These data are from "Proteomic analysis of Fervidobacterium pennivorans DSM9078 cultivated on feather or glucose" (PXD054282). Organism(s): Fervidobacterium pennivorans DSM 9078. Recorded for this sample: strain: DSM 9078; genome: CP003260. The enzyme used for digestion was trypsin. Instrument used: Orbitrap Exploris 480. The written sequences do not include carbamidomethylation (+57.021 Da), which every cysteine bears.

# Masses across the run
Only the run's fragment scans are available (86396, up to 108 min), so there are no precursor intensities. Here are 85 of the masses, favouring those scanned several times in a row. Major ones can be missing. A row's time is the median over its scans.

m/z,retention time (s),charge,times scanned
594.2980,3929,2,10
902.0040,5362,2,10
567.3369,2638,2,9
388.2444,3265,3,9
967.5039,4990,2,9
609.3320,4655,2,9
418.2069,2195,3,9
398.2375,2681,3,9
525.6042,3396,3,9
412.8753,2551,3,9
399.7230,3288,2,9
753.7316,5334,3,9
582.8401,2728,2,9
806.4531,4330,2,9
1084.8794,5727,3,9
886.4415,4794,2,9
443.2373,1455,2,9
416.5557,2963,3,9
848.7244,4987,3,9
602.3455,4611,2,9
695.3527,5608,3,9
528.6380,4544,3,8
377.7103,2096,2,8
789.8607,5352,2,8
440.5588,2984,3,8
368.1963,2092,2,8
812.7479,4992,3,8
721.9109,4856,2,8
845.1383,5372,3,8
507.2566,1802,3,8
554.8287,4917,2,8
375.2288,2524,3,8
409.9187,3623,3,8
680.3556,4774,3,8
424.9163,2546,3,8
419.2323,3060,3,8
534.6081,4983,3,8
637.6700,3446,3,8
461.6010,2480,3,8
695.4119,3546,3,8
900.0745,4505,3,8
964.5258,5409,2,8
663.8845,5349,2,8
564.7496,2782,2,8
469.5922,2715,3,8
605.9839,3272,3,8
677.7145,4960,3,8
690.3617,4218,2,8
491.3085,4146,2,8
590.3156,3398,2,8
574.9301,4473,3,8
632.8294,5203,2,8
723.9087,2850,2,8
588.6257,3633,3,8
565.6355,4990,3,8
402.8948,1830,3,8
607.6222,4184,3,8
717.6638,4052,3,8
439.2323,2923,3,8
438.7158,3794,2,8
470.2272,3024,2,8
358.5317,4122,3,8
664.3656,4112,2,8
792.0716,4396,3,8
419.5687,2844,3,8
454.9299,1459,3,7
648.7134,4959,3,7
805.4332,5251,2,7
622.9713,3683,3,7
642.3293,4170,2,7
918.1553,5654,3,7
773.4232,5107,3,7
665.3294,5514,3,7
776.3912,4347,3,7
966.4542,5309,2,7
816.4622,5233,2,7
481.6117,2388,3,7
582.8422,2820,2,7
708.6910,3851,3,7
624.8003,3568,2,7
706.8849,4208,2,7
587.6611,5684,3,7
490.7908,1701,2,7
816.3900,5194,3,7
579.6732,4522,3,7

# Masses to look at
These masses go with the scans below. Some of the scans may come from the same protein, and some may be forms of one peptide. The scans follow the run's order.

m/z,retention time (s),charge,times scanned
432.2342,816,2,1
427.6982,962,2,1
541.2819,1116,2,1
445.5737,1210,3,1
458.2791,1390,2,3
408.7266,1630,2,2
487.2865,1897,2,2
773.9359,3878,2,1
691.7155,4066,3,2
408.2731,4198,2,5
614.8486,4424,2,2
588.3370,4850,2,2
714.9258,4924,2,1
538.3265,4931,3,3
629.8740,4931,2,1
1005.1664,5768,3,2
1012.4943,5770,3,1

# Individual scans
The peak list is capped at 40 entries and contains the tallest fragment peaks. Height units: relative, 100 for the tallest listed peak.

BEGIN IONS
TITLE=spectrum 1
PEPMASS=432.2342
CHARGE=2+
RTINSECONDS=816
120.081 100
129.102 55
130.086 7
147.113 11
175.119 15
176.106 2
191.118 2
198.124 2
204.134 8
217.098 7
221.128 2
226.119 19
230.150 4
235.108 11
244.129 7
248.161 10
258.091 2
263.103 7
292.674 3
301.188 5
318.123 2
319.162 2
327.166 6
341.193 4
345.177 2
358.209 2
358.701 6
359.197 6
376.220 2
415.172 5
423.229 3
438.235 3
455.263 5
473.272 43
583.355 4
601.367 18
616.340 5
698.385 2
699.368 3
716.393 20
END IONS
First choice: FDKPQTK
Assignment confidence: firm, 99%
What each peak is: 120.081 -> immonium F; 129.102 -> y1-H2O+; 473.272 -> y4+; 716.393 -> y6+; 226.119 -> internal PQ; 601.367 -> y5+; 147.113 -> y1+; 235.108 -> a2+; 248.161 -> y2+; 244.129 -> internal DK; 130.086 -> y1-NH3+; 263.103 -> b2+; 358.701 -> y6++; 327.166 -> internal PQT; 455.263 -> y4-H2O+; 301.188 -> y5++; 230.150 -> y2-H2O+; 583.355 -> y5-H2O+; 423.229 -> precursor-H2O++; 292.674 -> y5-NH3++; 699.368 -> y6-NH3+; 376.220 -> y3+; 698.385 -> y6-H2O+; 198.124 -> internal PQ-CO; 358.209 -> y3-H2O+

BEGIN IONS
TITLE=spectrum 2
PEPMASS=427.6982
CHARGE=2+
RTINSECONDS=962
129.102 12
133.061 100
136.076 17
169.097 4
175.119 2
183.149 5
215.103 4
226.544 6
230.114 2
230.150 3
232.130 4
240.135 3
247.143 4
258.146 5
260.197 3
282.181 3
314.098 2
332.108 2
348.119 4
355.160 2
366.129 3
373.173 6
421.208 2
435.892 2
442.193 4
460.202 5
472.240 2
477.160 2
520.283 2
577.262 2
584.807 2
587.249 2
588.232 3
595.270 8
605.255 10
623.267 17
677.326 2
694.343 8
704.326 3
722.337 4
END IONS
First choice: KEDSYVN
Assignment confidence: firm, 98%
What each peak is: 133.061 -> y1+; 136.076 -> immonium Y; 623.267 -> b5+; 605.255 -> b5-H2O+; 694.343 -> a6+; 595.270 -> a5+; 373.173 -> b3+; 460.202 -> b4+; 258.146 -> b2+; 348.119 -> internal DSY-H2O; 232.130 -> y2+; 442.193 -> b4-H2O+; 215.103 -> y2-NH3+; 722.337 -> b6+; 366.129 -> internal DSY; 240.135 -> b2-H2O+; 230.150 -> a2+; 704.326 -> b6-H2O+; 332.108 -> internal EDS; 355.160 -> b3-H2O+; 314.098 -> internal EDS-H2O

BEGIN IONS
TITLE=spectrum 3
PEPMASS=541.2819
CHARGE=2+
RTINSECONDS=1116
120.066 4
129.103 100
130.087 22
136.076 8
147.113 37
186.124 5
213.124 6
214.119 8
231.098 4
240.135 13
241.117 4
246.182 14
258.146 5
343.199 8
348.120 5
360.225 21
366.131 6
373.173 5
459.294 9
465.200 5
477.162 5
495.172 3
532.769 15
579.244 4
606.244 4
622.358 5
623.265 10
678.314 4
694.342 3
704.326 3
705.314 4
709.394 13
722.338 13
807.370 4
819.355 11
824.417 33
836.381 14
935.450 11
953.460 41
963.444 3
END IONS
Against scan 2, the neutral mass is about 227.17 Da heavier. Recurring here: that scan's b2+, b3+, b5+ and b6+. Moved by the same mass: that scan's y1+ to 360.225 (y3+ here), y2+ to 459.294 (y4+ here).
First choice: KEDSYVNVK
Assignment confidence: firm, 99%
What each peak is: 129.103 -> y1-H2O+; 953.460 -> y8+; 147.113 -> y1+; 824.417 -> y7+; 130.087 -> y1-NH3+; 360.225 -> y3+; 532.769 -> precursor-NH3++; 836.381 -> b7+; 246.182 -> y2+; 240.135 -> b2-H2O+; 722.338 -> b6+; 709.394 -> y6+; 819.355 -> b7-NH3+; 935.450 -> b8+; 623.265 -> b5+; 459.294 -> y4+; 136.076 -> immonium Y; 343.199 -> y3-NH3+; 214.119 -> internal VN; 366.131 -> internal DSY; 258.146 -> b2+; 373.173 -> b3+; 465.200 -> internal DSYV; 622.358 -> y5+; 348.120 -> internal DSY-H2O; 186.124 -> internal VN-CO; 241.117 -> b2-NH3+; 705.314 -> b6-NH3+; 606.244 -> b5-NH3+; 495.172 -> internal EDSY; 694.342 -> a6+; 704.326 -> b6-H2O+

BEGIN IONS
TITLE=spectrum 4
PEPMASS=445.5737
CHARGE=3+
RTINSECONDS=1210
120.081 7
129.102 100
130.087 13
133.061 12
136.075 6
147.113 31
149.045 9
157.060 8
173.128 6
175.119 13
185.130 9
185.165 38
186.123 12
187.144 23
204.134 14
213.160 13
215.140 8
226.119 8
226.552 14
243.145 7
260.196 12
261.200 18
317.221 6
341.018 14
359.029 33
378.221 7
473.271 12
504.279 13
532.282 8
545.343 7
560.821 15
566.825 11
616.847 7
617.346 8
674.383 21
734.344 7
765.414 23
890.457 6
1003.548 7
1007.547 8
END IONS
Relative to scan 1, the neutral mass is about 471.25 Da heavier. The peaks in common include scan 1's y1+ and y4+. Moved by the same mass: that scan's b2+ to 734.344 (b6+ here).
First choice: SDIRFDKPQTK
Assignment confidence: good, 90%
What each peak is: 129.102 -> y1-H2O+; 147.113 -> y1+; 130.087 -> y1-NH3+; 473.271 -> y4+; 566.825 -> y9++; 378.221 -> y9+++; 734.344 -> b6+; 120.081 -> immonium F

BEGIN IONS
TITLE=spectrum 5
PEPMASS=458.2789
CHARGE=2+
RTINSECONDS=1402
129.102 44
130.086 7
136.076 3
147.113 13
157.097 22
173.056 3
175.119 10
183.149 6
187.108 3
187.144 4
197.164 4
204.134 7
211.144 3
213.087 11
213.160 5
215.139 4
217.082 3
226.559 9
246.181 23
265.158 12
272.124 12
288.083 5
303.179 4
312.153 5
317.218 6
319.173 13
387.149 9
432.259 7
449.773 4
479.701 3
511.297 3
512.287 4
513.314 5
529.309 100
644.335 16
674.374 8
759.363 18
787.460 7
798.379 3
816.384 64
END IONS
First choice: KIEEVLGK
Assignment confidence: good, 85%
What each peak is: 129.102 -> y1-H2O+; 147.113 -> y1+; 674.374 -> y6+; 204.134 -> y2+; 787.460 -> y7+; 130.086 -> y1-NH3+; 317.218 -> y3+; 187.108 -> y2-NH3+
Likely interfering peptide: VGDDPIGSR (2+, m/z 458.23): 157.097 -> b2+; 175.119 -> y1+; 272.124 -> b3+; 319.173 -> y3+; 387.149 -> b4+; 432.259 -> y4+; 529.309 -> y5+; 644.335 -> y6+; 759.363 -> y7+; 816.384 -> y8+

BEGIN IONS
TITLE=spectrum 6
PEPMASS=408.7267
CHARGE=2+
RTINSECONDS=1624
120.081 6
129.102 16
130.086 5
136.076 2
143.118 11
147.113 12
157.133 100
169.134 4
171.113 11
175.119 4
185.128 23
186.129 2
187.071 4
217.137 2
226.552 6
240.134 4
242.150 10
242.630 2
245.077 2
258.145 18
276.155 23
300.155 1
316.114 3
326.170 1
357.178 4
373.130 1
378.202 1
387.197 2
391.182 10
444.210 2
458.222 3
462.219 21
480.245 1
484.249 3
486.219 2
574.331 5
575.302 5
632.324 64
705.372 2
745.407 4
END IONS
First choice: ALGIADEK
Assignment confidence: firm, 99%
What each peak is: 157.133 -> a2+; 632.324 -> y6+; 276.155 -> y2+; 185.128 -> b2+; 462.219 -> y4+; 258.145 -> y2-H2O+; 129.102 -> y1-H2O+; 147.113 -> y1+; 143.118 -> internal LG-CO; 171.113 -> internal LG; 242.150 -> b3+; 391.182 -> y3+; 130.086 -> y1-NH3+; 575.302 -> y5+; 745.407 -> y7+; 187.071 -> internal AD; 357.178 -> internal GIAD; 316.114 -> internal ADE; 245.077 -> internal DE; 186.129 -> b2+ M+1; 444.210 -> y4-H2O+; 300.155 -> internal IAD

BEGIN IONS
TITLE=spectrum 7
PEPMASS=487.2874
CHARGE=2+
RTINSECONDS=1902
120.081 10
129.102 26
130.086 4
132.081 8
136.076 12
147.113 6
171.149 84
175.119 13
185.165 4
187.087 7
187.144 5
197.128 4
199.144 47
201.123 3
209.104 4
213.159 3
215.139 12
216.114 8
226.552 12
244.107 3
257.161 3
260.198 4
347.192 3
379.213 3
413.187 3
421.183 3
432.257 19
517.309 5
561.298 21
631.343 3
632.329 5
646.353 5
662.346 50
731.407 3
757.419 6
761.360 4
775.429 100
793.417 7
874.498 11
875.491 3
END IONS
First choice: VVLTEGTVR
Assignment confidence: firm, 99%
What each peak is: 775.429 -> y7+; 171.149 -> a2+; 662.346 -> y6+; 199.144 -> b2+; 561.298 -> y5+; 432.257 -> y4+; 175.119 -> y1+; 215.139 -> internal LT; 874.498 -> y8+; 757.419 -> y7-H2O+; 187.144 -> internal LT-CO; 185.165 -> internal VL-CO; 197.128 -> internal LT-H2O; 201.123 -> internal TV; 257.161 -> y2-NH3+; 379.213 -> y7-H2O++; 213.159 -> internal VL

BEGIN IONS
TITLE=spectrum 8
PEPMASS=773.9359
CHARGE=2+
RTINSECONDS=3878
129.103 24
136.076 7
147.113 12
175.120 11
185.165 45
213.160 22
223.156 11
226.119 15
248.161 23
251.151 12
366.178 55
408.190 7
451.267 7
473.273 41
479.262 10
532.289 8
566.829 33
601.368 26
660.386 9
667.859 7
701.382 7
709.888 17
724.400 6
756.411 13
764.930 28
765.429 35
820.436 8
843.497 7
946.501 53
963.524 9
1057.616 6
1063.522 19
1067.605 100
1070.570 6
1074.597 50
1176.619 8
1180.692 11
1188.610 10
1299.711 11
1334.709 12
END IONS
Compared with scan 4, this peptide measures about 212.16 Da heavier. Recurring here: that scan's y1+, y4+ and y9++. Shifted by that mass: that scan's b6+ to 946.501 (b8+ here).
First choice: VLSDIRFDKPQTK
Assignment confidence: firm, 99%
What each peak is: 946.501 -> b8+; 1074.597 -> b9+; 185.165 -> a2+; 473.273 -> y4+; 765.429 -> precursor-NH3++; 566.829 -> y9++; 764.930 -> precursor-H2O++; 601.368 -> y5+; 129.103 -> y1-H2O+; 248.161 -> y2+; 213.160 -> b2+; 226.119 -> internal PQ; 1334.709 -> y11+; 147.113 -> y1+; 1299.711 -> b11+; 532.289 -> internal DIRF; 667.859 -> y11++; 724.400 -> y12++

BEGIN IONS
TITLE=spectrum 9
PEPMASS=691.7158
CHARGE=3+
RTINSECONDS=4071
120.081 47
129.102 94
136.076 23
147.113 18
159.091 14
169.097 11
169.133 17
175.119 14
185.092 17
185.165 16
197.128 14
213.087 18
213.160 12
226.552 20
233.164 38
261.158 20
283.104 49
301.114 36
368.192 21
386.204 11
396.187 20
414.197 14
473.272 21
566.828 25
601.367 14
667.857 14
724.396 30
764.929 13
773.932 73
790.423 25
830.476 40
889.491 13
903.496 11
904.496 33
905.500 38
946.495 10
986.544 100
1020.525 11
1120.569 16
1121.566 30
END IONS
Against scan 8, this peptide measures about 526.27 Da heavier. Recurring here: scan 8's y1+, y4+, y5+, y9++, y11++ and y12++.
First choice: EGNLIVLSDIRFDKPQTK
Assignment confidence: firm, 99%
What each peak is: 129.102 -> y1-H2O+; 773.932 -> y13++; 283.104 -> b3-H2O+; 120.081 -> immonium F; 830.476 -> y14++; 301.114 -> b3+; 904.496 -> b16-H2O++; 724.396 -> y12++; 566.828 -> y9++; 473.272 -> y4+; 396.187 -> b4-H2O+; 147.113 -> y1+; 185.165 -> internal IV-CO; 601.367 -> y5+; 667.857 -> y11++; 414.197 -> b4+; 764.929 -> y13-H2O++; 213.160 -> internal IV; 386.204 -> a4+

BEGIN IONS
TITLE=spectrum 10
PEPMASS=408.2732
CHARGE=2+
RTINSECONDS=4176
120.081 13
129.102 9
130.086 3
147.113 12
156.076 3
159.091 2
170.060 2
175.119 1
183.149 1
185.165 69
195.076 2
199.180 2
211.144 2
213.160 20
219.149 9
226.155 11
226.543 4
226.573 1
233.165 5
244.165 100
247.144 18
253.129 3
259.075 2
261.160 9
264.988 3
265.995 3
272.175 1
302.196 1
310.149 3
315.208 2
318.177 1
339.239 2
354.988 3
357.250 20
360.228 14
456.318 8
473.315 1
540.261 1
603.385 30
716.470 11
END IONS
First choice: VLFVLPK
Assignment confidence: firm, 99%
What each peak is: 244.165 -> y2+; 185.165 -> a2+; 603.385 -> y5+; 357.250 -> y3+; 213.160 -> b2+; 247.144 -> internal FV; 360.228 -> b3+; 120.081 -> immonium F; 147.113 -> y1+; 226.155 -> y2-H2O+; 716.470 -> y6+; 219.149 -> internal FV-CO; 261.160 -> internal LF; 129.102 -> y1-H2O+; 456.318 -> y4+; 233.165 -> internal LF-CO; 130.086 -> y1-NH3+; 211.144 -> internal LP; 339.239 -> y3-H2O+; 183.149 -> internal LP-CO; 473.315 -> internal LFVL; 302.196 -> y5++

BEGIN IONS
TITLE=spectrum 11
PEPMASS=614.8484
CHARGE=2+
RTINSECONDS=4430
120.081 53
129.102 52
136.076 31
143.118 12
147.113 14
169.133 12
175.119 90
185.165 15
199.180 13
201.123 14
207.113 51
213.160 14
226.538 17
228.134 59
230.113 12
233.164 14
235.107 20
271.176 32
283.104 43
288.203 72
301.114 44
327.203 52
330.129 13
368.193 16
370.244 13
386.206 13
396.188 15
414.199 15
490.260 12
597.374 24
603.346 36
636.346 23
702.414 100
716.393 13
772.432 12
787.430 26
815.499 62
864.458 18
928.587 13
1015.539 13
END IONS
First choice: EGNLIVLSDIR
Assignment confidence: firm, 99%
What each peak is: 702.414 -> y6+; 175.119 -> y1+; 288.203 -> y2+; 815.499 -> y7+; 228.134 -> internal NL; 301.114 -> b3+; 283.104 -> b3-H2O+; 603.346 -> y5+; 271.176 -> y2-NH3+; 414.199 -> b4+; 185.165 -> internal IV-CO; 396.188 -> b4-H2O+; 201.123 -> internal LS; 213.160 -> internal IV; 386.206 -> y3-NH3+; 928.587 -> y8+; 490.260 -> y4+

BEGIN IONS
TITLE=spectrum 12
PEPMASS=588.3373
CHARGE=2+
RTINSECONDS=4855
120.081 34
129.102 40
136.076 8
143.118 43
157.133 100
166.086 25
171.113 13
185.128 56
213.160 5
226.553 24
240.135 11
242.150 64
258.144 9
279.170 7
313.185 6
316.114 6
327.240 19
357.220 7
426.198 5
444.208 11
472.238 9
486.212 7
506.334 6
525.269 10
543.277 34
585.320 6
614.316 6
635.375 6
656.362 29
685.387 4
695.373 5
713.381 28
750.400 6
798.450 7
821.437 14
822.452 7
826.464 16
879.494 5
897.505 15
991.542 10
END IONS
Relative to scan 6, this peptide measures about 359.22 Da heavier. Recurring here: that scan's b2+ and b3+. Shifted by that mass: scan 6's y1+ to 506.334 (y4+ here), y2+ to 635.375 (y5+ here), y3+ to 750.400 (y6+ here), y4+ to 821.437 (y7+ here), y6+ to 991.542 (y9+ here).
First choice: ALGIADEKVLF
Assignment confidence: firm, 99%
What each peak is: 157.133 -> a2+; 242.150 -> b3+; 185.128 -> b2+; 143.118 -> internal LG-CO; 120.081 -> immonium F; 166.086 -> y1+; 897.505 -> b9+; 821.437 -> y7+; 171.113 -> internal LG; 444.208 -> internal ADEK; 240.135 -> internal EK-H2O; 991.542 -> y9+; 472.238 -> internal DEKV; 258.144 -> internal EK; 279.170 -> y2+; 750.400 -> y6+; 506.334 -> y4+; 635.375 -> y5+; 316.114 -> internal ADE; 879.494 -> b9-H2O+; 213.160 -> internal VL

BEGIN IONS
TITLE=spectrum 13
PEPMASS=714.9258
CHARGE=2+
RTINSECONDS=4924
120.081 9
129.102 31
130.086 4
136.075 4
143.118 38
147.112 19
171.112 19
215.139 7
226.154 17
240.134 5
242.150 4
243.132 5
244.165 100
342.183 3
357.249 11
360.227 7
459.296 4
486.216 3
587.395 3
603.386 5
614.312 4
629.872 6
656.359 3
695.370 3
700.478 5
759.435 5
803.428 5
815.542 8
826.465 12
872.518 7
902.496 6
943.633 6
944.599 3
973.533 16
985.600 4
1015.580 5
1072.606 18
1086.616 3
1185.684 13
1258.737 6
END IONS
Compared with scan 10, this peptide measures about 613.31 Da heavier. Recurring here: that scan's y1+, y2+, y3+ and y5+. Shifted by that mass: that scan's b2+ to 826.465 (b8+ here), b3+ to 973.533 (b9+ here).
First choice: GIADEKVLFVLPK
Assignment confidence: firm, 99%
What each peak is: 244.165 -> y2+; 143.118 -> a2+; 129.102 -> y1-H2O+; 171.112 -> b2+; 147.112 -> y1+; 1072.606 -> b10+; 226.154 -> y2-H2O+; 973.533 -> b9+; 1185.684 -> b11+; 826.465 -> b8+; 357.249 -> y3+; 120.081 -> immonium F; 815.542 -> y7+; 360.227 -> internal VLF; 943.633 -> y8+; 629.872 -> y11++; 1258.737 -> y11+; 603.386 -> y5+; 242.150 -> b3+; 130.086 -> y1-NH3+; 614.312 -> b6+; 459.296 -> internal VLFV; 486.216 -> b5+; 695.370 -> b7-H2O+

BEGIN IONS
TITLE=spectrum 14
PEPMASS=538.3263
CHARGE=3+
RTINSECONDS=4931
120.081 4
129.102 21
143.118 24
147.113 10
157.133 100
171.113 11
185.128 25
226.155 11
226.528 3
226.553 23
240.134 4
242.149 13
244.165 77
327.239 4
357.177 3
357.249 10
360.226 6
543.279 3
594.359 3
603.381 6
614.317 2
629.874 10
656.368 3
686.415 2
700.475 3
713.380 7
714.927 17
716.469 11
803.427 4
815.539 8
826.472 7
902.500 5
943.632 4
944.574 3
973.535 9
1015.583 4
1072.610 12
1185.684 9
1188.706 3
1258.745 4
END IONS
Relative to scan 13, this peptide measures about 184.12 Da heavier. Recurring here: that scan's y1+, y2+, y3+, y5+, y7+, y8+, y11+ and y11++.
First choice: ALGIADEKVLFVLPK
Assignment confidence: firm, 99%
What each peak is: 157.133 -> a2+; 244.165 -> y2+; 185.128 -> b2+; 143.118 -> internal LG-CO; 129.102 -> y1-H2O+; 714.927 -> y13++; 242.149 -> b3+; 716.469 -> y6+; 226.155 -> y2-H2O+; 171.113 -> internal LG; 147.113 -> y1+; 357.249 -> y3+; 629.874 -> y11++; 815.539 -> y7+; 360.226 -> internal VLF; 603.381 -> y5+; 1258.745 -> y11+; 943.632 -> y8+; 120.081 -> immonium F; 357.177 -> internal GIAD; 594.359 -> y10++; 686.415 -> y12++

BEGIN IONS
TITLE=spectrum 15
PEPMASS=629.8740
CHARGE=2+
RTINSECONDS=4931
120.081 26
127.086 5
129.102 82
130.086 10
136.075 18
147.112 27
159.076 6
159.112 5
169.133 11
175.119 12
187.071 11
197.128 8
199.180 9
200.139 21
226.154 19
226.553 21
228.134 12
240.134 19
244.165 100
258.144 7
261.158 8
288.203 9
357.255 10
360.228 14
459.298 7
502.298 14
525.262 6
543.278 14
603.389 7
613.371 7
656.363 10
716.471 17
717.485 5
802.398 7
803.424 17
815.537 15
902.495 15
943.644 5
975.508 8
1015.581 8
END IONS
Relative to scan 13, this peptide measures about 170.10 Da lighter. Recurring here: scan 13's y1+, y2+, y3+, y5+, y7+ and y8+. Shifted by that mass: scan 13's b8+ to 656.363 (b6+ here), b9+ to 803.424 (b7+ here), b10+ to 902.495 (b8+ here), b11+ to 1015.581 (b9+ here).
First choice: ADEKVLFVLPK
Assignment confidence: firm, 99%
What each peak is: 244.165 -> y2+; 129.102 -> y1-H2O+; 147.112 -> y1+; 120.081 -> immonium F; 240.134 -> internal EK-H2O; 226.154 -> y2-H2O+; 803.424 -> b7+; 716.471 -> y6+; 815.537 -> y7+; 902.495 -> b8+; 360.228 -> internal VLF; 543.278 -> b5+; 187.071 -> b2+; 357.255 -> y3+; 130.086 -> y1-NH3+; 656.363 -> b6+; 1015.581 -> b9+; 261.158 -> internal LF; 459.298 -> internal VLFV; 603.389 -> y5+; 258.144 -> internal EK; 159.076 -> a2+; 525.262 -> b5-H2O+; 943.644 -> y8+

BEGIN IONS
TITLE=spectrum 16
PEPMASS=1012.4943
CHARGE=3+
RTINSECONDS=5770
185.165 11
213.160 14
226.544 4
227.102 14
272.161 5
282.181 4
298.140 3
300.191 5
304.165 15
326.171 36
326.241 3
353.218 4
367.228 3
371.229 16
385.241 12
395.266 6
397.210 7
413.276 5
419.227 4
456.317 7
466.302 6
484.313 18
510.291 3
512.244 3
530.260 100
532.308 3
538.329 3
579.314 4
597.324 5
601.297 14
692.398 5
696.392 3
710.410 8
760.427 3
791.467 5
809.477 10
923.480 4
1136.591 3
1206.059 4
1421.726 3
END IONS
First choice: VIIADNPNNNEGNNIDGLNVYDIINASK with a sodium ion in place of a proton (+21.982 Da) (unlocalised)
Assignment confidence: tentative, 40%
What each peak is: 213.160 -> b2+; 185.165 -> a2+; 923.480 -> y8+; 419.227 -> y4+; 1421.726 -> y13+; 1136.591 -> y10+; 532.308 -> y5+; 326.241 -> b3+

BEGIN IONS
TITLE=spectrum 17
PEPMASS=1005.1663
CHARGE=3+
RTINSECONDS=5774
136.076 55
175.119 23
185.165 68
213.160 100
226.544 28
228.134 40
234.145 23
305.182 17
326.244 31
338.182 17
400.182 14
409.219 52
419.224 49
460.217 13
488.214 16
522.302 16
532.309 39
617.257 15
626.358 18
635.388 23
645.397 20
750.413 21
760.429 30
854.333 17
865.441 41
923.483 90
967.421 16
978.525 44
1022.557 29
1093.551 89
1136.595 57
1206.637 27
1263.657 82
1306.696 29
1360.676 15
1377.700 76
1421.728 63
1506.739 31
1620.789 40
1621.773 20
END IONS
First choice: VIIADNPNNNEGNNIDGLNVYDIINASK
Assignment confidence: firm, 99%
What each peak is: 213.160 -> b2+; 923.483 -> y8+; 185.165 -> a2+; 1421.728 -> y13+; 1136.595 -> y10+; 136.076 -> immonium Y; 419.224 -> y4+; 228.134 -> internal NI; 532.309 -> y5+; 326.244 -> b3+; 1306.696 -> y12+; 1022.557 -> y9+; 234.145 -> y2+; 645.397 -> y6+; 305.182 -> y3+; 400.182 -> internal NIDG

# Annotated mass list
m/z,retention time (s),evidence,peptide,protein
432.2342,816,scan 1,FDKPQTK,rplD
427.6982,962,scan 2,KEDSYVN,rplD
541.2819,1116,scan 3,KEDSYVNVK,rplD
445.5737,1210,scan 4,SDIRFDKPQTK,rplD
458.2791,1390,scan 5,KIEEVLGK,rplD
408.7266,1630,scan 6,ALGIADEK,rplD
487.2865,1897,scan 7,VVLTEGTVR,rplD
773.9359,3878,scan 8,VLSDIRFDKPQTK,rplD
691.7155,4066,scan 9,EGNLIVLSDIRFDKPQTK,rplD
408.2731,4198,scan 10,VLFVLPK,rplD
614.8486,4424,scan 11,EGNLIVLSDIR,rplD
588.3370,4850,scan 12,ALGIADEKVLF,rplD
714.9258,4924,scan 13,GIADEKVLFVLPK,rplD
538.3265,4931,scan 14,ALGIADEKVLFVLPK,rplD
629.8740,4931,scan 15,ADEKVLFVLPK,rplD
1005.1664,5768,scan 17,VIIADNPNNNEGNNIDGLNVYDIINASK,rplD
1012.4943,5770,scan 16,VIIADNPNNNEGNNIDGLNVYDIINASK with a sodium ion in place of a proton (+21.982 Da); the site is not settled (only a guess),"rplD, if the peptide is right"

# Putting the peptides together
- Scans 1, 2, 3, 4, 5, 6, 7, 8, 9, 10, 11, 12, 13, 14, 15 and 17: 16 peptides of Large ribosomal subunit protein uL4 (rplD, H9UD96). These scans cover residues 120-137, 145-168 and 179-223 of its 223 residues. Scan 16 may belong here too.